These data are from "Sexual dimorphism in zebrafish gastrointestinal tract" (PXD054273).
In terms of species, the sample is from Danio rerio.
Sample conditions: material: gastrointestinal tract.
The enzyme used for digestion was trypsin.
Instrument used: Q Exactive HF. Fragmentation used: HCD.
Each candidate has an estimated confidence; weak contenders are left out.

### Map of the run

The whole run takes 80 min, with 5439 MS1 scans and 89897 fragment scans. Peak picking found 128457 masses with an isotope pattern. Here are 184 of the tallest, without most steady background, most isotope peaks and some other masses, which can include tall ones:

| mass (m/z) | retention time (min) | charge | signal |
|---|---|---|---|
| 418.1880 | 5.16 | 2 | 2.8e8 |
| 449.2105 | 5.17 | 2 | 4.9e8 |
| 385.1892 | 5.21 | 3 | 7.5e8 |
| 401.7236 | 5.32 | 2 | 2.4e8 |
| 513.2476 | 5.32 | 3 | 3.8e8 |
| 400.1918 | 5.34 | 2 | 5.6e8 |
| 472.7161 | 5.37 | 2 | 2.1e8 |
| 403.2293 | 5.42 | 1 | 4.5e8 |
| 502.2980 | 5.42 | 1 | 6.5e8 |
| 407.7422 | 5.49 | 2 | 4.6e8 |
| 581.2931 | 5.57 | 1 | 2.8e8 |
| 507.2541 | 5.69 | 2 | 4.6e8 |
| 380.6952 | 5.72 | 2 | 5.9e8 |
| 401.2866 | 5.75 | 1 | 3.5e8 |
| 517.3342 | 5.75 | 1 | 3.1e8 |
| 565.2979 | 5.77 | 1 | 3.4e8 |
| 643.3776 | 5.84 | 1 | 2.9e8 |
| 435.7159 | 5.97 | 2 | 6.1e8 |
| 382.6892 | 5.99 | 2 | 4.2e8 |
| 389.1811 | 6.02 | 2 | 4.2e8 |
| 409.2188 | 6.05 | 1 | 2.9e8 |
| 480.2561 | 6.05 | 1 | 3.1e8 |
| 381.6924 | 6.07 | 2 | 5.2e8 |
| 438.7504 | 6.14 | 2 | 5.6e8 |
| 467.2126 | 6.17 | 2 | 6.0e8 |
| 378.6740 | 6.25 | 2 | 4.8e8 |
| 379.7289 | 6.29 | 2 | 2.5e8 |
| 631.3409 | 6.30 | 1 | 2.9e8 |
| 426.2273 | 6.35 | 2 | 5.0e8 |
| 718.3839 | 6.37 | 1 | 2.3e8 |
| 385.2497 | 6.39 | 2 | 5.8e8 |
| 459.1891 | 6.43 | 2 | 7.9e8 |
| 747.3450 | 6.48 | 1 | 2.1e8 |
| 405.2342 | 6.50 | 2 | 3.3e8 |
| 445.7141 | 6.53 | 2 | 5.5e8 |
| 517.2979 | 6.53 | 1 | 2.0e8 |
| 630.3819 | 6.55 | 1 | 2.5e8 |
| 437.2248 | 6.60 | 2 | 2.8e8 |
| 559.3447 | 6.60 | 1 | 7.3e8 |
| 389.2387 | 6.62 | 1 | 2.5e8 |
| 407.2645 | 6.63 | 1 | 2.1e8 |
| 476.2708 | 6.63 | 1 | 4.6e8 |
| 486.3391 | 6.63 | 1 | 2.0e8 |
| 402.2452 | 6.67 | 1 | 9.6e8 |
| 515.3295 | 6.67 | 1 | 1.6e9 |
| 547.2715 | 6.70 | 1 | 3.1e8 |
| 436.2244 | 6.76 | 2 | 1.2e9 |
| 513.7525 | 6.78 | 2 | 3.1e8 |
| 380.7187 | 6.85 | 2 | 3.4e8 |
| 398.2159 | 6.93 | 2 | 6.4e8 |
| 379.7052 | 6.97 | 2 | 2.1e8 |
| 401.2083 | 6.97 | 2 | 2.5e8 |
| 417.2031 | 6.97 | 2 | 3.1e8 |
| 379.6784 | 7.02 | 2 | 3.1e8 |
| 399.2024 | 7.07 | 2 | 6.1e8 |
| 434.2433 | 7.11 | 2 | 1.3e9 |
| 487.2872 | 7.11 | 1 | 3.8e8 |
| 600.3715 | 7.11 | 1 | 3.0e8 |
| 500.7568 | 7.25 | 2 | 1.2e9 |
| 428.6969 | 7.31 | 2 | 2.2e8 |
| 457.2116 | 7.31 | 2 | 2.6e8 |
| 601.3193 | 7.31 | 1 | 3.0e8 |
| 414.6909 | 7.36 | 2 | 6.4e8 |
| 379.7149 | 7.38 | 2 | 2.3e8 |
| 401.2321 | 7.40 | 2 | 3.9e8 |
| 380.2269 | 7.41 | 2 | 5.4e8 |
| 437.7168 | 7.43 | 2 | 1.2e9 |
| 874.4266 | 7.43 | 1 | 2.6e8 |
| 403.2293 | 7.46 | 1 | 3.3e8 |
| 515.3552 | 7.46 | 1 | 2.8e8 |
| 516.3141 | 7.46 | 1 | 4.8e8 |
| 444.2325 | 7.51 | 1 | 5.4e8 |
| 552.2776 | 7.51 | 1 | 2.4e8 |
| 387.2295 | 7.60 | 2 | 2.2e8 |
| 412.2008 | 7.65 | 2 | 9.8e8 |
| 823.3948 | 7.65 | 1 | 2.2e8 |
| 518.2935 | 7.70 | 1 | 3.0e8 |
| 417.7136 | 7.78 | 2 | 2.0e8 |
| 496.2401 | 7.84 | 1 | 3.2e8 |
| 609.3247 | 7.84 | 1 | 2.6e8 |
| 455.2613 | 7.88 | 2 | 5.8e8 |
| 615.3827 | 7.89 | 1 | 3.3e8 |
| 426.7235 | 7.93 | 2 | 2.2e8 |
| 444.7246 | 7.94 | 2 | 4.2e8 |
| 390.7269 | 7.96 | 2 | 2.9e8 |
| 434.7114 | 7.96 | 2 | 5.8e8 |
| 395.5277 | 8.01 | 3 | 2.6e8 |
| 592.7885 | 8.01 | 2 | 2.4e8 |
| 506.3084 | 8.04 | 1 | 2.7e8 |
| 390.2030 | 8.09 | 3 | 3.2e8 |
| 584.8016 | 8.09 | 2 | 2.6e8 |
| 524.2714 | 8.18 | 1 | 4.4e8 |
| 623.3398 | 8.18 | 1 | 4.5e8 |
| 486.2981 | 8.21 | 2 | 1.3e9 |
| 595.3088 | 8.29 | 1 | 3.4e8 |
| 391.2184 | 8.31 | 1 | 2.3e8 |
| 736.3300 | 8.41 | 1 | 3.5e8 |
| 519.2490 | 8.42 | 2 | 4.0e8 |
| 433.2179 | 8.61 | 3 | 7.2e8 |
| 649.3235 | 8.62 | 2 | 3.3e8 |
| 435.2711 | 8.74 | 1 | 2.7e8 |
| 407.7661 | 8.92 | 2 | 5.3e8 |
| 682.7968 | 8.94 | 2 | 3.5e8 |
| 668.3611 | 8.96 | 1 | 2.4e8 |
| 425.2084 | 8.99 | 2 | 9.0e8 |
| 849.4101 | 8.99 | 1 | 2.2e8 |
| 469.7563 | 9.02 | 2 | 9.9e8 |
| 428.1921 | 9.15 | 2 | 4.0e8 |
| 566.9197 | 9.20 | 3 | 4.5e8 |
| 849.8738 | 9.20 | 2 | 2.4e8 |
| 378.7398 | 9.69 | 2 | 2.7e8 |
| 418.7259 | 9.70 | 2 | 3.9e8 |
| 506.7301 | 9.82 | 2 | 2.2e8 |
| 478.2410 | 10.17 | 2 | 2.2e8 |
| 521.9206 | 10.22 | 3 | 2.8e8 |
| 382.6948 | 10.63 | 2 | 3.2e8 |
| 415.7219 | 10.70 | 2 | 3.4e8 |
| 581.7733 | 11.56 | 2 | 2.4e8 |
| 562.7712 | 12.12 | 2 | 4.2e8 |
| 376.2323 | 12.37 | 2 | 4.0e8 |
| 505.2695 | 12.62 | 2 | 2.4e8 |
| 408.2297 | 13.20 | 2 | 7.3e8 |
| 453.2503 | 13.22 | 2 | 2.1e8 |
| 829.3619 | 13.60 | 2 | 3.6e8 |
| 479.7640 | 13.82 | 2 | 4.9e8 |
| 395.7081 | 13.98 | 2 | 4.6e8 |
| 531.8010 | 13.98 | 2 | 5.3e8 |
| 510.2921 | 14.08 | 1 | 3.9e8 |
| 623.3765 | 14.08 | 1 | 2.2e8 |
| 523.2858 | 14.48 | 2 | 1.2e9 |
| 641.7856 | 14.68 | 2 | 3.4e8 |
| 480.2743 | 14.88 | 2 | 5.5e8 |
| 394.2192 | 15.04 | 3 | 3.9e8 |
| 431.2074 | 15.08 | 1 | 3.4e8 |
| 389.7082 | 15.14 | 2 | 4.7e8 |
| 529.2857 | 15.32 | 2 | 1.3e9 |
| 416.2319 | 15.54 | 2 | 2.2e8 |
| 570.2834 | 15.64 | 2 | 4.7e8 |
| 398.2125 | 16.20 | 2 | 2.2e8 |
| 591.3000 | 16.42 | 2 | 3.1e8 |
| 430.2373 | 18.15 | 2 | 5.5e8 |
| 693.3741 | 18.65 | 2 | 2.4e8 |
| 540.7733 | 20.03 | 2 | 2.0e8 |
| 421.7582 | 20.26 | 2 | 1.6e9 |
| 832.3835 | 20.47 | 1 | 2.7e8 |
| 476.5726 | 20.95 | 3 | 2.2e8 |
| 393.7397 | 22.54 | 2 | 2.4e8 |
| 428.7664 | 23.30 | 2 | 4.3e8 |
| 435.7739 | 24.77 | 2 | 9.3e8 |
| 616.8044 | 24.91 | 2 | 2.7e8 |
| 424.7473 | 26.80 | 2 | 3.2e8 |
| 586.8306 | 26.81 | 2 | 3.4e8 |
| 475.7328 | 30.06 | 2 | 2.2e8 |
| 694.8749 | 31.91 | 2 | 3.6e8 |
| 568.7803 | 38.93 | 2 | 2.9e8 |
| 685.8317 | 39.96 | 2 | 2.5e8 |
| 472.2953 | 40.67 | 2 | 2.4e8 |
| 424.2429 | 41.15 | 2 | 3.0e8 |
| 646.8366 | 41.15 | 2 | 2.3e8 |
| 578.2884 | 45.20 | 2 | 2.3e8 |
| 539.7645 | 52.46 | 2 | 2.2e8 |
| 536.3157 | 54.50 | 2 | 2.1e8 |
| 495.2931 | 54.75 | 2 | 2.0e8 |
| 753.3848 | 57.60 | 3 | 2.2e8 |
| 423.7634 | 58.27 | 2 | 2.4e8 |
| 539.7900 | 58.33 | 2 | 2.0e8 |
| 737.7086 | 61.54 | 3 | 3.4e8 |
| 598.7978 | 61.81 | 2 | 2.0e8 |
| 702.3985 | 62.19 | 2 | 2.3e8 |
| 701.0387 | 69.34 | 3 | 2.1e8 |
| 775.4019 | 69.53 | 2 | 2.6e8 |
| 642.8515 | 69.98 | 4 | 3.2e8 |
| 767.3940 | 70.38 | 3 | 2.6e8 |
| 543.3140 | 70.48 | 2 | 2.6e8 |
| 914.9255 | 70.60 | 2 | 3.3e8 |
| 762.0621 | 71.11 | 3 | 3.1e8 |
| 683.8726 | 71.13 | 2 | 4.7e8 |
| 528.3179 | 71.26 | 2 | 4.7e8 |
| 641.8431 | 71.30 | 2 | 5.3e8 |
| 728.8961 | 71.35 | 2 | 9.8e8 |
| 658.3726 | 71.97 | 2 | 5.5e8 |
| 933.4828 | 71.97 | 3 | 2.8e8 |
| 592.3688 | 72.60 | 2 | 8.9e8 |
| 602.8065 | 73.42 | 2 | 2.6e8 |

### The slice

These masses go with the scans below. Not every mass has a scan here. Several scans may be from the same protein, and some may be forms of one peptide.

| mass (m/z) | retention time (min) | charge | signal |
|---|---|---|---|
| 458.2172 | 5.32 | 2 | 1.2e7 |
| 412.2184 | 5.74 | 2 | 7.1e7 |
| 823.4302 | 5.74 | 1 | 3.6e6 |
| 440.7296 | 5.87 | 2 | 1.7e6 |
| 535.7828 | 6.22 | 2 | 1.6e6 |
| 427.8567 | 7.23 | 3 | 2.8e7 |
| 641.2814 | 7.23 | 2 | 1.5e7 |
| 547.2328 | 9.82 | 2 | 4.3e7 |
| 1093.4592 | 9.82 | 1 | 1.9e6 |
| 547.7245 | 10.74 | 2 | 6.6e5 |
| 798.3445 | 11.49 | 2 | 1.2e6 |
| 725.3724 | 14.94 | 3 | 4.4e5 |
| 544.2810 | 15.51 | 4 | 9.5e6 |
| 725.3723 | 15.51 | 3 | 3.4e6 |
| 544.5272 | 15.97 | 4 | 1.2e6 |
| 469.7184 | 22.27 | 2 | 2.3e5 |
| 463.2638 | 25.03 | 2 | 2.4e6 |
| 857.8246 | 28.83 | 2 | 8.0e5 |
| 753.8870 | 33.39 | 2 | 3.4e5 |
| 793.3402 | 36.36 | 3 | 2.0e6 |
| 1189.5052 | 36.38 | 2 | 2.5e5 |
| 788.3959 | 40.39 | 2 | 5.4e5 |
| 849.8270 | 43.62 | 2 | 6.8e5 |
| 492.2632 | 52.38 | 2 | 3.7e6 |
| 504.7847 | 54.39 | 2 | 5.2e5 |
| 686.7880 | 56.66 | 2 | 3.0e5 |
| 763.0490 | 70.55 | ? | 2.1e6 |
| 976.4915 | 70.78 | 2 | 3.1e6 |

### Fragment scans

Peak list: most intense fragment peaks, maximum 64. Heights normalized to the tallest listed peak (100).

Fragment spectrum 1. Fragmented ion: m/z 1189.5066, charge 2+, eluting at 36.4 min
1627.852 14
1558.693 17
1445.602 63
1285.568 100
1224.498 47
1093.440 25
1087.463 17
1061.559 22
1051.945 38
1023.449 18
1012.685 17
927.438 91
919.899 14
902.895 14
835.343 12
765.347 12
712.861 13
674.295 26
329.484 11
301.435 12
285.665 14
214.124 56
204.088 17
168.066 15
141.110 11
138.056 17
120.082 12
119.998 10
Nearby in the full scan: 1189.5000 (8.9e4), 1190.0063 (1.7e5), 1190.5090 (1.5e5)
Interpreted peaks: y5 (674.30), y8 +PGV (927.44), y9 +C[Carbamidomethyl] (1087.46), y11 +PT (1285.57), y12 +C[Carbamidomethyl] (1445.60), y13 +I (1558.69), y18^2 (1051.95), b9 (1093.44), Imm-F (120.08)
Top candidate: FQGPTC[Carbamidomethyl]EIC[Carbamidomethyl]PTC[Carbamidomethyl]PGVC[Carbamidomethyl]TEHK (very likely)
Source protein: Integrin beta (itgb1b, Q3YAA0)

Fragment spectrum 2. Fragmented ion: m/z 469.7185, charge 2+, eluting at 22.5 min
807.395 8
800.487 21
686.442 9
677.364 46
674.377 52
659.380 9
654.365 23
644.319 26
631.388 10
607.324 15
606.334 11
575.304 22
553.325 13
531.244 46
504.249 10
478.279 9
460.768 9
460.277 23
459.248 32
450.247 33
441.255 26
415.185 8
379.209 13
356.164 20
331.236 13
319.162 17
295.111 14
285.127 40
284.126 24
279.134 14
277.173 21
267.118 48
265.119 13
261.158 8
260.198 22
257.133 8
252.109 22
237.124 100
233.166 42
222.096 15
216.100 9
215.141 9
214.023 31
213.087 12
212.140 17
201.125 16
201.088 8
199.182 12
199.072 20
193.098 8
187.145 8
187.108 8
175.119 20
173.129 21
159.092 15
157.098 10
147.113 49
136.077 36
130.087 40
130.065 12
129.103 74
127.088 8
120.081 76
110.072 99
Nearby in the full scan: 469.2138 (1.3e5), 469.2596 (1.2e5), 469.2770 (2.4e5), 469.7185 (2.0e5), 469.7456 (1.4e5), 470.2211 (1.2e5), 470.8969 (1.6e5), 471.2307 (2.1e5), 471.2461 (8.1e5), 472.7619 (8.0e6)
Interpreted peaks: nothing assigned
Top candidate: unknown
Part of the spectrum fits: HLLNEALK, 2+, precursor 469.28. Ions: y1 (147.11), y2 (260.20), y3 (331.24), y4 (460.28), b4 (478.28), b5 (607.32), y7 (800.49)

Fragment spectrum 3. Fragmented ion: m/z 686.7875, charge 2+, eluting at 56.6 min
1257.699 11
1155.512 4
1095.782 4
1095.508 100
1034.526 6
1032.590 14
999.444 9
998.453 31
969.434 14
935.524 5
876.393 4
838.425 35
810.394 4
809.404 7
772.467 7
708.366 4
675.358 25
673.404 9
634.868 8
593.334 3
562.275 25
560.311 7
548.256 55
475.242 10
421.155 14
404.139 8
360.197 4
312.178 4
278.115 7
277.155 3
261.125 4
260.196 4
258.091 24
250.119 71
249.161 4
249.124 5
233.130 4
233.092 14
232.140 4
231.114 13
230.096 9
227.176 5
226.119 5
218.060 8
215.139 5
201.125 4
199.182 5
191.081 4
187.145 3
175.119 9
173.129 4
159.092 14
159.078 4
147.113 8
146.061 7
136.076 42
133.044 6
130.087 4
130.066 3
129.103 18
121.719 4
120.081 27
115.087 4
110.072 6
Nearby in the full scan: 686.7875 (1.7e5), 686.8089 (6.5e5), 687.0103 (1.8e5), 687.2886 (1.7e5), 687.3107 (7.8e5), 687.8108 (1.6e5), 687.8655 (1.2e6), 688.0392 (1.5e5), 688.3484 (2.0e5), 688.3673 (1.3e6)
Interpreted peaks: y1 +K (147.11), y2 +L (260.20), y5 +EGF (593.33), y6 +D (708.37), y7 +T (809.40), y8 +C[Carbamidomethyl] (969.43), y9 +W (1155.51), b2 +C[Carbamidomethyl]G (218.06), b3 +W (404.14), y1-18 (129.10), y1-17 (130.09), a1 (133.04), Imm-F (120.08), Imm-W (159.09)
Top candidate: C[Carbamidomethyl]GWC[Carbamidomethyl]TDEGFLK (very likely)
Source protein: Integrin beta (itgb1b, Q3YAA0)

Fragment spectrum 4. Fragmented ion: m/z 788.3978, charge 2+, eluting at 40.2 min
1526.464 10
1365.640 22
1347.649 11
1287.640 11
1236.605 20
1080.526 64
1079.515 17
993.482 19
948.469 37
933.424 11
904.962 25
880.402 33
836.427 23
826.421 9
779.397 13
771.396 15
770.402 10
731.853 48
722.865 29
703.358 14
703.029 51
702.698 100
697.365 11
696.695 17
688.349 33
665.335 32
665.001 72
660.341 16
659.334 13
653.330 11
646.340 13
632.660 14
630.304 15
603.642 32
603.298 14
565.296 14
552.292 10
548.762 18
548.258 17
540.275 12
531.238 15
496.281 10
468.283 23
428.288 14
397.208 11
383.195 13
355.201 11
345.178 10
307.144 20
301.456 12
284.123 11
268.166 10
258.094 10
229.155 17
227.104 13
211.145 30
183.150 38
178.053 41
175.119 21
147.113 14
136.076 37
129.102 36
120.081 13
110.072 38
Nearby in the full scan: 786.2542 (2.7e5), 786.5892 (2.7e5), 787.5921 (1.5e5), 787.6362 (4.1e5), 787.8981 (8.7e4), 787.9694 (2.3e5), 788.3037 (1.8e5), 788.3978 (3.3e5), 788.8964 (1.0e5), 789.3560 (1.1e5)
Interpreted peaks: y1 +K (147.11), y2 +C[Carbamidomethyl] (307.14), y4 +SH (531.24), y5 +V (630.30), y7 +SY (880.40), y8 +I (993.48), y9 +S (1080.53), y11 +GV (1236.61), y12 +E (1365.64), y13^2 +P (731.85), b2 +LP (211.15), b4 +EG (397.21), b5 +V (496.28), y1-18 (129.10), y12-18 (1347.65), b6-18 (565.30), a2 (183.15), a5 (468.28), precursor-18^2 (779.40), internal-PEG (284.12), internal-PEGV (383.20), Imm-H (110.07), Imm-Y (136.08)
Top candidate: LPEGVSISYVSHC[Carbamidomethyl]K (near certain)
Source protein: Integrin beta (itgb1b, Q3YAA0)

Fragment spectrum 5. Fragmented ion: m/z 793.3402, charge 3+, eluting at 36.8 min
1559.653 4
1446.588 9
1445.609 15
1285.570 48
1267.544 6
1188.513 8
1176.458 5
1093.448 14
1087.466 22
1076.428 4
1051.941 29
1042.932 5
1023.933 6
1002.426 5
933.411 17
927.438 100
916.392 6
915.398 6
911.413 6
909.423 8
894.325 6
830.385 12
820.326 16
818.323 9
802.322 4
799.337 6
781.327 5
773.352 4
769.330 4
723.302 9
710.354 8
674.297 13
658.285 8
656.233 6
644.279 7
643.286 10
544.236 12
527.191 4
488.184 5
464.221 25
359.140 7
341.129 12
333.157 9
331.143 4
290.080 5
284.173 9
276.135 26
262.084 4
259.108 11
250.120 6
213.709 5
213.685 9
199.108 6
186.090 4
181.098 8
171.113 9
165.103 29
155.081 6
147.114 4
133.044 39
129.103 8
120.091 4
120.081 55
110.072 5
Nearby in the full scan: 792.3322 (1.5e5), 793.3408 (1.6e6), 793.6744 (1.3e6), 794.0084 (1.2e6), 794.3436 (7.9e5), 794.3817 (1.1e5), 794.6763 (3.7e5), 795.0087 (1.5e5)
Same neutral mass as scan 1, at another charge and at about the same time. Recurring here: that scan's b9, y5, y8, y9, y11, y12 and y18^2.
Interpreted peaks: y1 +K (147.11), y2 +H (284.17), y5 +C[Carbamidomethyl]TE (674.30), y6 +V (773.35), y7 +G (830.39), y8 +P (927.44), y8^2 (464.22), y9 +C[Carbamidomethyl] (1087.47), y9^2 (544.24), y10 +T (1188.51), y11 +P (1285.57), y11^2 (643.29), y12 +C[Carbamidomethyl] (1445.61), y12^2 (723.30), y18^2 (1051.94), b2 +FQ (276.14), b3 +G (333.16), b7 (820.33), b8 +I (933.41), b9 +C[Carbamidomethyl] (1093.45), y1-18 (129.10), y8-18 (909.42), y11-18 (1267.54), y18-18^2 (1042.93), b2-17 (259.11), b7-18 (802.32), b8-18 (915.40), b8-17 (916.39), b9-17 (1076.43), internal-GP (155.08), internal-PT-28 (171.11), internal-PT-18 (181.10), internal-PT (199.11), internal-TC[Carbamidomethyl] (262.08), internal-C[Carbamidomethyl]E (290.08), internal-PTC[Carbamidomethyl]-18 (341.13), internal-PTC[Carbamidomethyl] (359.14), internal-PTC[Carbamidomethyl]E (488.18), Imm-H (110.07), Imm-F (120.08), Imm-C(cam) (133.04)
Top candidate: FQGPTC[Carbamidomethyl]EIC[Carbamidomethyl]PTC[Carbamidomethyl]PGVC[Carbamidomethyl]TEHK (near certain)
Source protein: Integrin beta (itgb1b, Q3YAA0)

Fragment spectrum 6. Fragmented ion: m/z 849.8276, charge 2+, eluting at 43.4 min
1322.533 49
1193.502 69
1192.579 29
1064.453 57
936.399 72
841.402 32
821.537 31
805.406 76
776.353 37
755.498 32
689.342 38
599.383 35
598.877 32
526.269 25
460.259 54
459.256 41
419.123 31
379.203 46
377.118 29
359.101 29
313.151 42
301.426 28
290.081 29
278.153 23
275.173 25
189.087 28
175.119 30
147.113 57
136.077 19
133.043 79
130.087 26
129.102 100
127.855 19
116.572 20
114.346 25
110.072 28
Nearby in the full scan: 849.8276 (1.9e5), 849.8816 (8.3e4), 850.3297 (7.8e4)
Interpreted peaks: y1 +K (147.11), y2 +M (278.15), y3 +T (379.20), y4 +F (526.27), y5 +Y (689.34), y6 +S (776.35), y7 +C[Carbamidomethyl] (936.40), y8 +Q (1064.45), y9 +E (1193.50), y10 +E (1322.53), b3 +DTC[Carbamidomethyl] (377.12), y1-18 (129.10), y1-17 (130.09), b3-18 (359.10), a2 (189.09), internal-C[Carbamidomethyl]E (290.08), internal-C[Carbamidomethyl]EE (419.12), Imm-C(cam) (133.04), Imm-Y (136.08)
Top candidate: DTC[Carbamidomethyl]EEQC[Carbamidomethyl]SYFTMK (near certain)
Source protein: Integrin beta (itgb1b, Q3YAA0)

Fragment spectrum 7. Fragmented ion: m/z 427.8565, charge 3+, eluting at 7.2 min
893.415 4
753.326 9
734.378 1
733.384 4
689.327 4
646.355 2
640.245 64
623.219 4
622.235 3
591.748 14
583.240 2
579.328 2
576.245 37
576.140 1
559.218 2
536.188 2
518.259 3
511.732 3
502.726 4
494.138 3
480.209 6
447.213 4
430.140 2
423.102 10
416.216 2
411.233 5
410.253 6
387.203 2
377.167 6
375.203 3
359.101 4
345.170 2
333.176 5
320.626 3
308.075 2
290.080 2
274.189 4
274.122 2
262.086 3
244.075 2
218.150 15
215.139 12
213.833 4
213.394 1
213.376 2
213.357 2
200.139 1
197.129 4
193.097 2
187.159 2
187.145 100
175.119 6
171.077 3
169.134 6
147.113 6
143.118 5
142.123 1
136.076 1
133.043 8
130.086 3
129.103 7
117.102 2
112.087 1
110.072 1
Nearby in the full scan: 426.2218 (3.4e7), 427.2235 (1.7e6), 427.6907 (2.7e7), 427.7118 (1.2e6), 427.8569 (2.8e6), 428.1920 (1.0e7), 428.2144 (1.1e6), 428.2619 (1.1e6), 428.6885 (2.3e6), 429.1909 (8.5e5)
Interpreted peaks: y1 +R (175.12), y2 +V (274.19), y4 +DE (518.26), y5 +K (646.36), y6 +S (733.38), y7 +C[Carbamidomethyl] (893.42), y7^2 (447.21), y8^2 +E (511.73), y9^2 +C[Carbamidomethyl] (591.75), y8-18^2 (502.73), y9-17^2 (583.24), Imm-R-17 (112.09), Imm-C(cam) (133.04)
Top candidate: VC[Carbamidomethyl]EC[Carbamidomethyl]SKDEVR (very likely)
Source protein: Integrin beta (itgb1b, Q3YAA0)

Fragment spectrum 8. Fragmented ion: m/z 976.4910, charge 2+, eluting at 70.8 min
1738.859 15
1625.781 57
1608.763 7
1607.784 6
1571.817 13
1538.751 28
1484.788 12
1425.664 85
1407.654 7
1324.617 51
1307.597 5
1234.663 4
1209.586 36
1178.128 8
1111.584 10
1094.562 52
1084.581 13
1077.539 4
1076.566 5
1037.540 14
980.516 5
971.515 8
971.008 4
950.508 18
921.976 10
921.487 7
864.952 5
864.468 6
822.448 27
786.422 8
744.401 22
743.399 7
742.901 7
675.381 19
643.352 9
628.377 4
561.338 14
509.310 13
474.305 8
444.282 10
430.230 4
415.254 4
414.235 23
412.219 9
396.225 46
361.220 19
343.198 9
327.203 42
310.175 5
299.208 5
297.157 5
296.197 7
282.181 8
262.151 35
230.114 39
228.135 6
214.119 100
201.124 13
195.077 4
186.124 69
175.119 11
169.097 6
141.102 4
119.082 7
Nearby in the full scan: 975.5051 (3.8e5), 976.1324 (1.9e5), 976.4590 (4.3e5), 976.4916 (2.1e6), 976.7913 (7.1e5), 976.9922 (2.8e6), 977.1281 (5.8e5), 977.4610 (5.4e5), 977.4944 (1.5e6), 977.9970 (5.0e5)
Interpreted peaks: y1 +R (175.12), y2 +S (262.15), y3 +V (361.22), y4 +L (474.31), y5 +S (561.34), y6 +N (675.38), y7 +F (822.45), y8 +Q (950.51), y9 +S (1037.54), y10 +G (1094.56), y11 +D (1209.59), y12 +D (1324.62), y13 +T (1425.66), y14 +L (1538.75), y15 +S (1625.78), y16 +L (1738.86), b2 +NV (214.12), b3 +L (327.20), b4 +S (414.24), b7 +LTD (743.40), y10-17 (1077.54), y12-17 (1307.60), y13-18 (1407.65), y15-18 (1607.78), y15-17 (1608.76), b3-17 (310.18), b4-18 (396.23), b5-18 (509.31), a2 (186.12), a3 (299.21), internal-LS (201.12), internal-LSLT (415.25)
Top candidate: NVLSLTDDGSQFNSLVSR (near certain)
Source protein: Integrin beta (itgb1b, Q3YAA0)

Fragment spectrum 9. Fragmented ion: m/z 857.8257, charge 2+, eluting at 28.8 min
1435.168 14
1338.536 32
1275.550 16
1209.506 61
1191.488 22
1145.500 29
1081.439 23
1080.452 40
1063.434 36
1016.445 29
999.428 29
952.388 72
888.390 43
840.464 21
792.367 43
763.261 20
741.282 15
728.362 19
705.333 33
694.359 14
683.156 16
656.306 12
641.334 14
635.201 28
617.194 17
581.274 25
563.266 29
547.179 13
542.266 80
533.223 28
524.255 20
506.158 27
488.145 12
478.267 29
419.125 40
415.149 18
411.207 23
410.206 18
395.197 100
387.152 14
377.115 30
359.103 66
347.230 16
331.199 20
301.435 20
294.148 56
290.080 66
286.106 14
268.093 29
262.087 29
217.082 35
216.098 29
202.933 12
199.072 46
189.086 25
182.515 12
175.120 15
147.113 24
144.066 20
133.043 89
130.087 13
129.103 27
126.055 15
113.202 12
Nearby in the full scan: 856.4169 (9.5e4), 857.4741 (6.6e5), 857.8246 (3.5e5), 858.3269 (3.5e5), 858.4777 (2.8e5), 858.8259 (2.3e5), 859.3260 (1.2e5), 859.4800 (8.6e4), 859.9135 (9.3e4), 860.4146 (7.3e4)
Against scan 6, this peptide measures about 16.00 Da heavier. The peaks in common include that scan's b3 and y1. Moved by the same mass: scan 6's y2 to 294.15, y3 to 395.20, y4 to 542.27, y5 to 705.33, y6 to 792.37.
Interpreted peaks: y1 +K (147.11), y2 +M[Oxidation] (294.15), y3 +T (395.20), y4 +F (542.27), y5 +Y (705.33), y6 +S (792.37), y7 +C[Carbamidomethyl] (952.39), y8 +Q (1080.45), y9 +E (1209.51), y10 +E (1338.54), b2 +DT (217.08), b3 +C[Carbamidomethyl] (377.12), b4 +E (506.16), b5 +E (635.20), b6 +Q (763.26), y1-18 (129.10), y1-17 (130.09), y3-64 (331.20), y4-64 (478.27), y4-18 (524.26), y5-64 (641.33), y6-64 (728.36), y7-64 (888.39), y8-17 (1063.43), y9-64 (1145.50), y9-18 (1191.49), y11-17^2 (741.28), b2-18 (199.07), b3-18 (359.10), b4-18 (488.15), b5-18 (617.19), a2 (189.09), internal-TC[Carbamidomethyl] (262.09), internal-C[Carbamidomethyl]E (290.08), internal-EEQ (387.15), internal-C[Carbamidomethyl]EE (419.13), Imm-C(cam) (133.04)
Top candidate: DTC[Carbamidomethyl]EEQC[Carbamidomethyl]SYFTM[Oxidation]K (near certain)
Source protein: Integrin beta (itgb1b, Q3YAA0)

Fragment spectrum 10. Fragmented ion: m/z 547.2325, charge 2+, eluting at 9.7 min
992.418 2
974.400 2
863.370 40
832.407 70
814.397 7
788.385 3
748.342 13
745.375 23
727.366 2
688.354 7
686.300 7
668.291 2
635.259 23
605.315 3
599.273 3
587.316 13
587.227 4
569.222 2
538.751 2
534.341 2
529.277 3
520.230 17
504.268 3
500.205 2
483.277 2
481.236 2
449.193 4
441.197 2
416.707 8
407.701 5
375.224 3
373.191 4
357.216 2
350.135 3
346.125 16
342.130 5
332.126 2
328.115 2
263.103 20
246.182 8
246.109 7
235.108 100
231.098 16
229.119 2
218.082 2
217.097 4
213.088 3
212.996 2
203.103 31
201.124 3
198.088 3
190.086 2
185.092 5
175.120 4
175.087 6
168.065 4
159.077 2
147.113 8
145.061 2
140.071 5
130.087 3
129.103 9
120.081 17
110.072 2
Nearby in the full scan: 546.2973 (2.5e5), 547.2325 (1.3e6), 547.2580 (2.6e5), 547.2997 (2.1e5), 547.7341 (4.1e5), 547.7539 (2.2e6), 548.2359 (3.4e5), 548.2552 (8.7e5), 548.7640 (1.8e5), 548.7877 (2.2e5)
Interpreted peaks: y1 +R (175.12), y3 +NC[Carbamidomethyl] (449.19), y4 +A (520.23), y5 +D (635.26), y6 +L (748.34), y7 +D (863.37), y8 +E (992.42), b2 +TE (231.10), b3 +D (346.13), y8-18 (974.40), b2-18 (213.09), b3-18 (328.12), b4-18 (441.20), a2 (203.10)
Top candidate: TEDLDANC[Carbamidomethyl]R (near certain)
Source protein: Integrin beta (itgb1b, Q3YAA0)

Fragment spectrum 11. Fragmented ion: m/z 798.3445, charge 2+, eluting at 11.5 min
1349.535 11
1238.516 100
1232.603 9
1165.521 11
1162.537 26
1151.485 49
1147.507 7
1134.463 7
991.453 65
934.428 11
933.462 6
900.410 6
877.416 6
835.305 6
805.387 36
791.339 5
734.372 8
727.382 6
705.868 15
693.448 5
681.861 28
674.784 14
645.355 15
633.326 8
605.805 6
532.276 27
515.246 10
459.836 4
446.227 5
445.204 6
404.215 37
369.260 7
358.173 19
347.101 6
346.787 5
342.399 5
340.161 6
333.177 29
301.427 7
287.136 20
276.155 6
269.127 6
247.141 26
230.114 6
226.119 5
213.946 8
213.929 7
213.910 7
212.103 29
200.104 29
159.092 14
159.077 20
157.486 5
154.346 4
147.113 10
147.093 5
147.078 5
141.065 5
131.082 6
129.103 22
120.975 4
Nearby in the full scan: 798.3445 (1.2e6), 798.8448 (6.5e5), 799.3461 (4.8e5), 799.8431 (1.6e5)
Interpreted peaks: y1 +K (147.11), y2 +E (276.16), y3 +G (333.18), y4 +A (404.22), y5 +Q (532.28), y6 +I (645.36), y7 +C[Carbamidomethyl] (805.39), y8 +E (934.43), y9 +G (991.45), y10 +C[Carbamidomethyl] (1151.49), y11 +S (1238.52), b2 +AS (159.08), b3 +A (230.11), b4 +Q (358.17), b5 +S (445.20), y1-18 (129.10), y5-17 (515.25), y10-17 (1134.46), y12-17 (1349.54), y12-18^2 (674.78), b2-18 (141.07), b3-18 (212.10), b4-18 (340.16), a2 (131.08), internal-AQ (200.10), internal-SAQ-18 (269.13), internal-SAQ (287.14), internal-C[Carbamidomethyl]GE (347.10)
Top candidate: ASAQSC[Carbamidomethyl]GEC[Carbamidomethyl]IQAGEK (near certain)
Source protein: Integrin beta (itgb1b, Q3YAA0)

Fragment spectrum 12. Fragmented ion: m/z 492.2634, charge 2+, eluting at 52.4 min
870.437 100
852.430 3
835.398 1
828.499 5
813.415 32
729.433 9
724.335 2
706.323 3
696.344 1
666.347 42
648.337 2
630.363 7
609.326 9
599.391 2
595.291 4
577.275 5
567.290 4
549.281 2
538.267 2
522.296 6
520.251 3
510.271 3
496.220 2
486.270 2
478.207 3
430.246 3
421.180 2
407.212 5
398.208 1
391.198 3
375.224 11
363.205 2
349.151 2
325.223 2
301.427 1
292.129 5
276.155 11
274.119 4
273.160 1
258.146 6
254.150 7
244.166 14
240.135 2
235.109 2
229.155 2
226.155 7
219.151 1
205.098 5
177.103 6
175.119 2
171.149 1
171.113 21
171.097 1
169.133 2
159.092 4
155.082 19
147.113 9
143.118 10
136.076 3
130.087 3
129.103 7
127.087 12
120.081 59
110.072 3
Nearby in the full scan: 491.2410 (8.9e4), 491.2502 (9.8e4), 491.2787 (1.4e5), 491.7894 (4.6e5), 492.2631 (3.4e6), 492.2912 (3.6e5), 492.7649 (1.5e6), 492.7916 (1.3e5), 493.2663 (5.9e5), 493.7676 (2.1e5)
Interpreted peaks: y1 +K (147.11), y2 +E (276.16), y3 +V (375.22), y4 +F (522.30), y5 +S (609.33), y6 +G (666.35), y7 +F (813.42), y7^2 (407.21), y8 +G (870.44), b2 +IG (171.11), y1-18 (129.10), y1-17 (130.09), y2-18 (258.15), y6-18 (648.34), y7-18^2 (398.21), y8-18 (852.43), a2 (143.12), internal-GF-28 (177.10), internal-GF (205.10), internal-SF (235.11), internal-FGS-18 (274.12), internal-FGS (292.13), internal-GFGS (349.15), internal-GSFV (391.20), Imm-F (120.08)
Top candidate: IGFGSFVEK (near certain)
Source protein: Integrin beta (itgb1b, Q3YAA0)
Probably mixed in: GPVVSLWPK, 2+, precursor 491.79. Ions: b2 (155.08), y2 (244.17), b3 (254.15), y3 (430.25), y5 (630.36), y6 (729.43), y7 (828.50)

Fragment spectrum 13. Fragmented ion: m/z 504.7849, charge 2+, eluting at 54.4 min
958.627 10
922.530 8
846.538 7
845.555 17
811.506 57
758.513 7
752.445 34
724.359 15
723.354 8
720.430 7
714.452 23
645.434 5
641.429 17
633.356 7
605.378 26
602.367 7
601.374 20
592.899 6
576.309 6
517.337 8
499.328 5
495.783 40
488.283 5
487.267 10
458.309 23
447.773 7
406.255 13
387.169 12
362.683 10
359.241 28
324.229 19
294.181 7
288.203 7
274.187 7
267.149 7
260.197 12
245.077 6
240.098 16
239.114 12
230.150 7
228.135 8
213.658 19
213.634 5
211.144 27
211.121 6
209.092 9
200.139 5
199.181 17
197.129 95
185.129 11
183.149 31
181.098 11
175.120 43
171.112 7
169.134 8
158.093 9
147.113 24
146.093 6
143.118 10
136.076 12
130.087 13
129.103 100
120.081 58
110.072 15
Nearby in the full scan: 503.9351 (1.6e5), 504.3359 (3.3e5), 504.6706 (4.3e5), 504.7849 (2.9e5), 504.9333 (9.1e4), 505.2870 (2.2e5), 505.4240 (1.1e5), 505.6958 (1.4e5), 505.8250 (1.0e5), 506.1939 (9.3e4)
Interpreted peaks: y1 +R (175.12), y2 +L (288.20), y3 +A (359.24), y4 +V (458.31), y5 +F (605.38), y6 +F (752.45), y1-17 (158.09), b2-18 (239.11), b2-17 (240.10), b3-17 (387.17), precursor-18^2 (495.78), Imm-F (120.08)
Top candidate: QQFFVALR (near certain)
Source protein: Epidermal growth factor receptor substrate 15 isoform X1 (eps15, A0ACD6B674)
Probably mixed in: KTPLLLSIKVSAIK, 3+, precursor 504.34. Ions: y1 (147.11), b2 (230.15), y2 (260.20), y5 (517.34), y6 (645.43), y7 (758.51), y9 (958.63)

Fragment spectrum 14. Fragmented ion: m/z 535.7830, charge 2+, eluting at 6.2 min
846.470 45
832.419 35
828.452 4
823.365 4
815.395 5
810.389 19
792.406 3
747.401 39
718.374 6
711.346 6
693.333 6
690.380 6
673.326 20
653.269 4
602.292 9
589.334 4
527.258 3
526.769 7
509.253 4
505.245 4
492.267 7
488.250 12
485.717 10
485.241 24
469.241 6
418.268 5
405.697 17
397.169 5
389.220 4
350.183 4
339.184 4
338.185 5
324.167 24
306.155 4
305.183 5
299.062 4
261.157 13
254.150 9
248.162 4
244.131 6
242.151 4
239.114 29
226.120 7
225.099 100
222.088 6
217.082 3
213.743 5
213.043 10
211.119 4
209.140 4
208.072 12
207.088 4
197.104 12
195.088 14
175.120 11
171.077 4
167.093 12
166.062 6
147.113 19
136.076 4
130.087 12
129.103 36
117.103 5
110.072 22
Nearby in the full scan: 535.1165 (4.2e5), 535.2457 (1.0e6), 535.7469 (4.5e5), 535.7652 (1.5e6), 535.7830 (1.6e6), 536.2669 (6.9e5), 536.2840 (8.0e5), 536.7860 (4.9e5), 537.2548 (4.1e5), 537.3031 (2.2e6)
Interpreted peaks: y1 +K (147.11), y2 +N (261.16), y6 (589.33), y7 +T (690.38), y8 +G (747.40), y9 +V (846.47), y10^2 +H (492.27), b2 +SH (225.10), b3 +V (324.17), b8 (711.35), y1-18 (129.10), y1-17 (130.09), y2-17 (244.13), y9-18 (828.45), b2-18 (207.09), b3-18 (306.16), b8-18 (693.33), b9-18 (792.41), a2 (197.10), Imm-H (110.07)
Top candidate: SHVGTAGTVNK (near certain)
Source protein: Caveolae-associated protein 1 (cavin1a, E7F0K3)
Probably mixed in: VC[Carbamidomethyl]HANPSER, 2+, precursor 535.25. Ions: y1 (175.12), b3 (397.17), y4 (488.25), y5 (602.29), y6 (673.33), y7 (810.39)

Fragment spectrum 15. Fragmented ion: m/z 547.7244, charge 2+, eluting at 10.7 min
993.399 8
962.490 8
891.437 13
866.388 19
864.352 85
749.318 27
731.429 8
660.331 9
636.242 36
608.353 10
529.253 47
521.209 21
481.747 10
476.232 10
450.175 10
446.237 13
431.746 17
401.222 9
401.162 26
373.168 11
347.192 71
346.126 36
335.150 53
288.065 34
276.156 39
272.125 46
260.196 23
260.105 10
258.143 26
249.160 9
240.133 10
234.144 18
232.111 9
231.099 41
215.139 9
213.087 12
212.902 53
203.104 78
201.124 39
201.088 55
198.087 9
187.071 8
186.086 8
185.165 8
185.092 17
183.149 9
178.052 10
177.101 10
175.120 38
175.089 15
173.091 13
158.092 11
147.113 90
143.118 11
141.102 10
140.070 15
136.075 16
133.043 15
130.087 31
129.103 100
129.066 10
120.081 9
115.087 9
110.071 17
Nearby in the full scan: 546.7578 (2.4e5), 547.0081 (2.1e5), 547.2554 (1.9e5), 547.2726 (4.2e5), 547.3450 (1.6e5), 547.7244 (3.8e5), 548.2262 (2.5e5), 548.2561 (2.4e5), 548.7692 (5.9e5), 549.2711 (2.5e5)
Compared with scan 10, the neutral mass is about 0.98 Da heavier. Shared peaks include that scan's b2, b3 and y1. Moved by the same mass: scan 10's y3 to 450.18, y4 to 521.21, y5 to 636.24, y6 to 749.32, y7 to 864.35.
Interpreted peaks: y1 +R (175.12), y2 +C[Carbamidomethyl] (335.15), y3 +N[Deamidated] (450.18), y4 +A (521.21), y5 +D (636.24), y6 +L (749.32), y7 +D (864.35), y8 +E (993.40), b2 +TE (231.10), b3 +D (346.13), y1-17 (158.09), b2-18 (213.09), a2 (203.10), Imm-C(cam) (133.04)
Top candidate: TEDLDAN[Deamidated]C[Carbamidomethyl]R (near certain)
Source protein: Integrin beta (itgb1b, Q3YAA0)

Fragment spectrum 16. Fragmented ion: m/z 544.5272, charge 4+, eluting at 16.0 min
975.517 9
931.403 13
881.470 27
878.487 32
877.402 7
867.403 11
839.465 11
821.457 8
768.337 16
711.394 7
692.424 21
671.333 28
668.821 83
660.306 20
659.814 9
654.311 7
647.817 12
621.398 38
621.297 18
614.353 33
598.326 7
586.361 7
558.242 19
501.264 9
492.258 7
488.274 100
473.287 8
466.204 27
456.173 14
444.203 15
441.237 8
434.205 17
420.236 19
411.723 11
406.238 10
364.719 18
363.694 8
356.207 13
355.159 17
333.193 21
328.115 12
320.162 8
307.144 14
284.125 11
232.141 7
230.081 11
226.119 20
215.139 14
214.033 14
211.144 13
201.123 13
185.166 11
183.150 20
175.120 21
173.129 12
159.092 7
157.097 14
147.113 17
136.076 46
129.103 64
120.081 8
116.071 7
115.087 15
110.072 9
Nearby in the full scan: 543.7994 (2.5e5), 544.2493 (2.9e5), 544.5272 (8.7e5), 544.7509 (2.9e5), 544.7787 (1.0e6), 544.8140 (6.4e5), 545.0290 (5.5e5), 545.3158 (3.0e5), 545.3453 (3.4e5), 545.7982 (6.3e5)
Interpreted peaks: y1 +K (147.11), y2 +C[Carbamidomethyl] (307.14), y3 +H (444.20), y4 +N (558.24), y5 +I (671.33), y7 +PI (881.47), y7^2 (441.24), y11^2 (668.82), b2^2 +KK (129.10), b4 +ED (501.26), b5 +L (614.35), b6^2 +P (356.21), b7 +Q (839.47), b7^2 (420.24), b11^2 (647.82), y5-17 (654.31), y11-18^2 (659.81), y11-17^2 (660.31), b7-18 (821.46), b7-17^2 (411.72), a5 (586.36), internal-PN[Deamidated]D (328.12), internal-QPN[Deamidated]D (456.17), Imm-H (110.07)
Top candidate: KKEDLPQPN[Deamidated]DQPIINHC[Carbamidomethyl]K (likely); else KKEDLPQPNDQ[Deamidated]PIINHC[Carbamidomethyl]K (long shot)
Source protein: Integrin beta (itgb1b, Q3YAA0)

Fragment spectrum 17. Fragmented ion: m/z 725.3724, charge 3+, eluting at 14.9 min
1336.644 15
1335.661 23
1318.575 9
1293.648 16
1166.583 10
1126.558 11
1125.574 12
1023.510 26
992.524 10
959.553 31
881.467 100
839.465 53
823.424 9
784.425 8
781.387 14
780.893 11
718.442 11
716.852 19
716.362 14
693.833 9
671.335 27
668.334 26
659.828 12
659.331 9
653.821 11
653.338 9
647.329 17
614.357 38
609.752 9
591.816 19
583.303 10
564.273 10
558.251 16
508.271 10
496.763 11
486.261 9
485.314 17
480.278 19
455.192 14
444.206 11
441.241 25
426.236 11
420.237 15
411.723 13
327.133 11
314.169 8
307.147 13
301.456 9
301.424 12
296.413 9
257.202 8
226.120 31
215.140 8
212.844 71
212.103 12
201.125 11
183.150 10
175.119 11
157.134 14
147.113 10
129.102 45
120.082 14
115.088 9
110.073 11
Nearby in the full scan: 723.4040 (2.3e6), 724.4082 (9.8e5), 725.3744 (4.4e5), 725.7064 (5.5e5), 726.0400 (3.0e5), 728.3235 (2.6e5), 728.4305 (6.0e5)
Interpreted peaks: y1 +K (147.11), y2 +C[Carbamidomethyl] (307.15), y3 +H (444.21), y4 +N (558.25), y5 +I (671.34), y6 +I (784.43), y7 +P (881.47), y7^2 (441.24), y11 (1335.66), y11^2 (668.33), y13^2 +PQ (780.89), y17^2 (1023.51), b2 +KK (257.20), b2^2 (129.10), b5 +EDL (614.36), b7 +PQ (839.47), b7^2 (420.24), b10^2 +PND (583.30), b11 +Q (1293.65), b11^2 (647.33), y8-17 (992.52), y8-17^2 (496.76), y11-18^2 (659.33), y11-17^2 (659.83), b7-17^2 (411.72), internal-PN (212.10), internal-PQ (226.12), internal-PND (327.13), internal-QPND (455.19), internal-KEDL (486.26), Imm-H (110.07)
Top candidate: KKEDLPQPNDQPIINHC[Carbamidomethyl]K (near certain)
Source protein: Integrin beta (itgb1b, Q3YAA0)

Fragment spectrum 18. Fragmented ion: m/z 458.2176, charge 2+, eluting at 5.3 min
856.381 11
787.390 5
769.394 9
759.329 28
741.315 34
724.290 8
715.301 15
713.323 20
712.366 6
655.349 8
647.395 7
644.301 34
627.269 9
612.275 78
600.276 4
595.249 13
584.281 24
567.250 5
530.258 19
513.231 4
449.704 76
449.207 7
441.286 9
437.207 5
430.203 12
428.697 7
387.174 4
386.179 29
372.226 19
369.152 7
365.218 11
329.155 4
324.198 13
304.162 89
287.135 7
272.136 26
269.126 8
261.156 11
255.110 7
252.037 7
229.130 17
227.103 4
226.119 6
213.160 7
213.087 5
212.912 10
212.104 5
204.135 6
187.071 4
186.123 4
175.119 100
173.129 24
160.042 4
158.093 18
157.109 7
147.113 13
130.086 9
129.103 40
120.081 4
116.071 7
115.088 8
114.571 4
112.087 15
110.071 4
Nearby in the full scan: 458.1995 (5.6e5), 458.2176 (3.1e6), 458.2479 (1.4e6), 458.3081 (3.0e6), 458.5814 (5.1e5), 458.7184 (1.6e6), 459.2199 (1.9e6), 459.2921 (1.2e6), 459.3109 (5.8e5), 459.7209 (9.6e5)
Interpreted peaks: y1 +R (175.12), y2 +E (304.16), y4 +PE (530.26), y5 +N (644.30), y6 +D (759.33), b2 +RD (272.14), b3 +N (386.18), b5 +PE (612.28), b6 +E (741.32), y1-18 (157.11), y1-17 (158.09), y2-17 (287.14), y4-17 (513.23), y5-17 (627.27), b2-17 (255.11), b3-17 (369.15), b5-17 (595.25), b6-17 (724.29), a5 (584.28), a6 (713.32), precursor-17^2 (449.70), internal-NP (212.10), internal-PE (227.10), Imm-R-17 (112.09)
Top candidate: RDNPEER (near certain)
Source protein: Integrin beta (itgb1b, Q3YAA0)

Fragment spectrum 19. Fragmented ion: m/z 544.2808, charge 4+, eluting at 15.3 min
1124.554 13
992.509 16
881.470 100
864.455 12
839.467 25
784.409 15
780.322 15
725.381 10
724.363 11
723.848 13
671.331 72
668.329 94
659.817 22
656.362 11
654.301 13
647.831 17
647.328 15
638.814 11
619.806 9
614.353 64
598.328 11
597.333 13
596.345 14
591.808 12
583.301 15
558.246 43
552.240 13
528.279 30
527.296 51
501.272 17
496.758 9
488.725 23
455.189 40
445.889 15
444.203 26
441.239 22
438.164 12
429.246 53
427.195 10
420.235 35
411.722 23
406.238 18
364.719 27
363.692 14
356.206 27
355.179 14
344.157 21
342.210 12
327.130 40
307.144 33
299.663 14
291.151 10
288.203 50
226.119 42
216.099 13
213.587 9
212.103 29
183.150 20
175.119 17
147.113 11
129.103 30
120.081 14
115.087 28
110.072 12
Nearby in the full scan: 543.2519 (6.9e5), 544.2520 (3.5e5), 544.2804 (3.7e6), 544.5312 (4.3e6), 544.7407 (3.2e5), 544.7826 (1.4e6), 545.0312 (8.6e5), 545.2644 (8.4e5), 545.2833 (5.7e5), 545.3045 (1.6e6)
The same neutral mass as scan 17, at another charge and at about the same time. Recurring here: that scan's y2, y3, y4, y5, y6, y7, y7^2 and y11^2.
Interpreted peaks: y1 +K (147.11), y2 +C[Carbamidomethyl] (307.14), y3 +H (444.20), y4 +N (558.25), y5 +I (671.33), y6 +I (784.41), y7 +P (881.47), y7^2 (441.24), y9 +DQ (1124.55), y10^2 +N (619.81), y11^2 +P (668.33), y11^3 (445.89), b2^2 +KK (129.10), b4 +ED (501.27), b5 +L (614.35), b6^2 +P (356.21), b7 +Q (839.47), b7^2 (420.24), b10^2 +PND (583.30), b11^2 +Q (647.33), y5-17 (654.30), y8-17 (992.51), y8-17^2 (496.76), y11-17^2 (659.82), y12-17^2 (723.85), b5-18 (596.35), b7-17^2 (411.72), b11-17^2 (638.81), internal-PN (212.10), internal-PQ (226.12), internal-PND (327.13), internal-QPND (455.19), internal-PQPND (552.24), Imm-H (110.07), b11^2 M+1 (647.83)
Top candidate: KKEDLPQPNDQPIINHC[Carbamidomethyl]K (near certain)
Source protein: Integrin beta (itgb1b, Q3YAA0)

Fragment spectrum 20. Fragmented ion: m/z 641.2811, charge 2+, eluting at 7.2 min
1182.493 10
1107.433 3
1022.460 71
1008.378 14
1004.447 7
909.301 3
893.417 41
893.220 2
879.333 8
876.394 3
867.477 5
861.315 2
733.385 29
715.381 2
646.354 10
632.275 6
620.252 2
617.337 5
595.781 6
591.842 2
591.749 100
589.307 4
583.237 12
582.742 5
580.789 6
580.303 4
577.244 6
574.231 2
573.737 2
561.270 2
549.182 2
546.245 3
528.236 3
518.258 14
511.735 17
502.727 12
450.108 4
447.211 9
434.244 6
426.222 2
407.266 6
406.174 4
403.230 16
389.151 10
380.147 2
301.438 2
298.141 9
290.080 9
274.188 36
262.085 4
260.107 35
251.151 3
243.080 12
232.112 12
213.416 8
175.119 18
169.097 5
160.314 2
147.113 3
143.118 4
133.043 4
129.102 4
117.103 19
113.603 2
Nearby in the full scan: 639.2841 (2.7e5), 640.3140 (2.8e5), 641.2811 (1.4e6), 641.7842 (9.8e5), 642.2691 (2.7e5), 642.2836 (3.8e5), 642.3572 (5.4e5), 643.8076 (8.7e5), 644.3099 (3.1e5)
The same neutral mass as scan 7, at another charge and at about the same time. The peaks in common include scan 7's y2, y4, y5, y6, y7, y7^2, y8^2 and y9^2.
Interpreted peaks: y1 +R (175.12), y2 +V (274.19), y3 +E (403.23), y4 +D (518.26), y5 +K (646.35), y6 +S (733.39), y7 +C[Carbamidomethyl] (893.42), y7^2 (447.21), y8 +E (1022.46), y8^2 (511.74), y9 +C[Carbamidomethyl] (1182.49), y9^2 (591.75), b2 +VC[Carbamidomethyl] (260.11), b3 +E (389.15), b4 +C[Carbamidomethyl] (549.18), b7 +SKD (879.33), b8 +E (1008.38), y6-18 (715.38), y7-17 (876.39), y8-18 (1004.45), y8-18^2 (502.73), y9-18^2 (582.74), y9-17^2 (583.24), a2 (232.11), precursor-18^2 (632.28), internal-C[Carbamidomethyl]E-28 (262.09), internal-C[Carbamidomethyl]E (290.08), Imm-C(cam) (133.04)
Top candidate: VC[Carbamidomethyl]EC[Carbamidomethyl]SKDEVR (near certain)
Source protein: Integrin beta (itgb1b, Q3YAA0)

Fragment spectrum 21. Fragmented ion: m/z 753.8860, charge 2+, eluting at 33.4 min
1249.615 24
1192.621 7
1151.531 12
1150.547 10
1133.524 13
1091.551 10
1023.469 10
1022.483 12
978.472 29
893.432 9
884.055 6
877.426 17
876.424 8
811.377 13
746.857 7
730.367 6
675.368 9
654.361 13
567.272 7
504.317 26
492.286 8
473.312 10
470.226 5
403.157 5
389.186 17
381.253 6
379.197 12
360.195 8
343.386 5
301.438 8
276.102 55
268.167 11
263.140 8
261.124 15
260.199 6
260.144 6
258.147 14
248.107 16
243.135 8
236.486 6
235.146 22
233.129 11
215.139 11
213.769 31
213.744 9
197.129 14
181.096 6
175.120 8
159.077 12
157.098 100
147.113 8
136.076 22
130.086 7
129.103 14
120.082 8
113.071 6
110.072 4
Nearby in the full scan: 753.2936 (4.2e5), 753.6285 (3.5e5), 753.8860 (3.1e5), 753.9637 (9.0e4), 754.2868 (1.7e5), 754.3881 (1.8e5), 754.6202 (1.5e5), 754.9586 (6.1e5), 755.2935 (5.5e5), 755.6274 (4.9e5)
Interpreted peaks: y1 +K (147.11), y2 +I (260.20), y4 +NV (473.31), y6 +SN[Deamidated] (675.37), y8 +SD (877.43), y9 +T (978.47), y10 +L (1091.55), y11 +T (1192.62), y12 +G (1249.62), b2 +SA (159.08), b3 +V (258.15), y1-18 (129.10), y1-17 (130.09)
Top candidate: SAVGTLTSDSN[Deamidated]NVIK (very likely); else SAVGTLTSDSNN[Deamidated]VIK (long shot)
Source protein: Integrin beta (itgb1b, Q3YAA0)

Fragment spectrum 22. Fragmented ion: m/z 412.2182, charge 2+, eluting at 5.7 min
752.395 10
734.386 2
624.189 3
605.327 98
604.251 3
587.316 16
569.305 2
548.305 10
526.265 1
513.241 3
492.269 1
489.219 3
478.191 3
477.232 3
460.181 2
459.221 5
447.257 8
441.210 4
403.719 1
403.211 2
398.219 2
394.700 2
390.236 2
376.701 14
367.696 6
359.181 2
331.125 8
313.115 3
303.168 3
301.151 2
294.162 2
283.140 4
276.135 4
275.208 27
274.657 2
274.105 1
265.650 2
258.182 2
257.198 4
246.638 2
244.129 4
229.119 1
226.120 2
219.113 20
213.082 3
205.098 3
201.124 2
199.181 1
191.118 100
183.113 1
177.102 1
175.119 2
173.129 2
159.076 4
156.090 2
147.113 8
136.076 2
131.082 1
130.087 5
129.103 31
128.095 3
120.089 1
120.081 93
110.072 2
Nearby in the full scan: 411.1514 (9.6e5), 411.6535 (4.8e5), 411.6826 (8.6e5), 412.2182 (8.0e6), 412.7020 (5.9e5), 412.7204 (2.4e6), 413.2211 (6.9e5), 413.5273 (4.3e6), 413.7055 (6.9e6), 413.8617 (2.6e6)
Interpreted peaks: y1 +K (147.11), y2 +K (275.21), y3 +D (390.24), y4 +G (447.26), y5 +T (548.31), y5^2 (274.66), y6 +G (605.33), y6^2 (303.17), y7 +F (752.40), y7^2 (376.70), b2 +AF (219.11), b3 +G (276.14), y1-18 (129.10), y1-17 (130.09), y2-18 (257.20), y2-17 (258.18), y5-18^2 (265.65), y6-18 (587.32), y6-18^2 (294.16), y7-18 (734.39), y7-18^2 (367.70), a2 (191.12), precursor-18^2 (403.21), internal-GT-28 (131.08), internal-GT (159.08), internal-FG-28 (177.10), internal-FG (205.10), internal-DK (244.13), internal-TGD (274.11), internal-GDK (301.15), internal-GTGD (331.13), Imm-F (120.08)
Top candidate: AFGTGDKK (near certain)
Source protein: Integrin beta (itgb1b, Q3YAA0)

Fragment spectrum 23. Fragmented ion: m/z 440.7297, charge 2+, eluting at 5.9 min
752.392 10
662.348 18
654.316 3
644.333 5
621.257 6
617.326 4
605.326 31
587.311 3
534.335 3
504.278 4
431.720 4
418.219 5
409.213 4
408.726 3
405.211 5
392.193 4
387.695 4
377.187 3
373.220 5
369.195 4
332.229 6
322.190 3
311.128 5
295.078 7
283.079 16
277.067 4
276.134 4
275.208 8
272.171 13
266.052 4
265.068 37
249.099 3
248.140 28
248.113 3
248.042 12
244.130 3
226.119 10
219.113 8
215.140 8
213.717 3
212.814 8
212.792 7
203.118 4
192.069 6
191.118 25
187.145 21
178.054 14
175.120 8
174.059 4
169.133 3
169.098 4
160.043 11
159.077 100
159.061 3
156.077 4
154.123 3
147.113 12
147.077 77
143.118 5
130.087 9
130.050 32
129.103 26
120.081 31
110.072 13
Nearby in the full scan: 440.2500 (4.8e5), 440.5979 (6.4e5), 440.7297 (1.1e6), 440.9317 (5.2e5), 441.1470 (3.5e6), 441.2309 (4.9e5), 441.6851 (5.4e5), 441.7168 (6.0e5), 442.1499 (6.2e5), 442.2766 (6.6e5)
Interpreted peaks: y1 +K (147.11), y2 +K[Carbamidomethyl] (332.23), y4 +GD (504.28), y5 +T (605.33), y6 +G (662.35), y7^2 +F (405.21), b2 +AF (219.11), b3 +G (276.13), y1-18 (129.10), y1-17 (130.09), y4-17^2 (244.13), y5-18 (587.31), y6-18 (644.33), a2 (191.12), a3 (248.14), precursor-18^2 (431.72), Imm-F (120.08)
Top candidate: AFGTGDK[Carbamidomethyl]K (toss-up); else AFGTGD[Carbamidomethyl]KK (long shot)
Source protein: Integrin beta (itgb1b, Q3YAA0), if the peptide is right

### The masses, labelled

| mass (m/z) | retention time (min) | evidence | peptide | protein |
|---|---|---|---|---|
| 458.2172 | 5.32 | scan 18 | RDNPEER | itgb1b |
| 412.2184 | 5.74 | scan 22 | AFGTGDKK | itgb1b |
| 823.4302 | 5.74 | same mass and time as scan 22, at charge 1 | AFGTGDKK | itgb1b |
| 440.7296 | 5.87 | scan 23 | AFGTGDK[Carbamidomethyl]K (only a guess) | itgb1b, if the peptide is right |
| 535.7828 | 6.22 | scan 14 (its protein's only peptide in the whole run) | SHVGTAGTVNK | cavin1a (rests on one peptide) |
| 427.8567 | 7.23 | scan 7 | VC[Carbamidomethyl]EC[Carbamidomethyl]SKDEVR | itgb1b |
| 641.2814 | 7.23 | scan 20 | VC[Carbamidomethyl]EC[Carbamidomethyl]SKDEVR | itgb1b |
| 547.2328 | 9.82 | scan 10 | TEDLDANC[Carbamidomethyl]R | itgb1b |
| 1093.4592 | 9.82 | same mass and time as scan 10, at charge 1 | TEDLDANC[Carbamidomethyl]R | itgb1b |
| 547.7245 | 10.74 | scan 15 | TEDLDAN[Deamidated]C[Carbamidomethyl]R | itgb1b |
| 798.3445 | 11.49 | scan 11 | ASAQSC[Carbamidomethyl]GEC[Carbamidomethyl]IQAGEK | itgb1b |
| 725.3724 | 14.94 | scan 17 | KKEDLPQPNDQPIINHC[Carbamidomethyl]K | itgb1b |
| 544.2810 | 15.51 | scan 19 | KKEDLPQPNDQPIINHC[Carbamidomethyl]K | itgb1b |
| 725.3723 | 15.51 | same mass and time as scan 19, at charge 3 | KKEDLPQPNDQPIINHC[Carbamidomethyl]K | itgb1b |
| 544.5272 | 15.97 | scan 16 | KKEDLPQPN[Deamidated]DQPIINHC[Carbamidomethyl]K (site uncertain) | itgb1b |
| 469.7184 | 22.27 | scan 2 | no label | - |
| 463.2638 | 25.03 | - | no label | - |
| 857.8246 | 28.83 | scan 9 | DTC[Carbamidomethyl]EEQC[Carbamidomethyl]SYFTM[Oxidation]K | itgb1b |
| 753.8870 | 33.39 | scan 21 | SAVGTLTSDSN[Deamidated]NVIK (site uncertain) | itgb1b |
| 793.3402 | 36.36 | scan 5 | FQGPTC[Carbamidomethyl]EIC[Carbamidomethyl]PTC[Carbamidomethyl]PGVC[Carbamidomethyl]TEHK | itgb1b |
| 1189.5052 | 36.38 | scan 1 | FQGPTC[Carbamidomethyl]EIC[Carbamidomethyl]PTC[Carbamidomethyl]PGVC[Carbamidomethyl]TEHK | itgb1b |
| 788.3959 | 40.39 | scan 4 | LPEGVSISYVSHC[Carbamidomethyl]K | itgb1b |
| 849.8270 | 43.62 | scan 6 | DTC[Carbamidomethyl]EEQC[Carbamidomethyl]SYFTMK | itgb1b |
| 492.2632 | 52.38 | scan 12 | IGFGSFVEK | itgb1b |
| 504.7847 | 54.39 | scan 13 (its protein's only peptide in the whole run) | QQFFVALR | eps15 (rests on one peptide) |
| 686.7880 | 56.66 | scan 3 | C[Carbamidomethyl]GWC[Carbamidomethyl]TDEGFLK | itgb1b |
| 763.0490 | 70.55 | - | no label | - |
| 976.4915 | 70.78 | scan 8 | NVLSLTDDGSQFNSLVSR | itgb1b |

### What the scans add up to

- Scans 1, 3, 4, 5, 6, 7, 8, 9, 10, 11, 12, 15, 16, 17, 18, 19, 20, 21 and 22: 13 peptides of Integrin beta (itgb1b, Q3YAA0). These scans cover residues 27-52, 178-186, 217-234, 351-365, 385-398, 496-514, 538-544, 622-641, 648-668 and 672-689 of its 795 residues. Scan 23 may belong here too.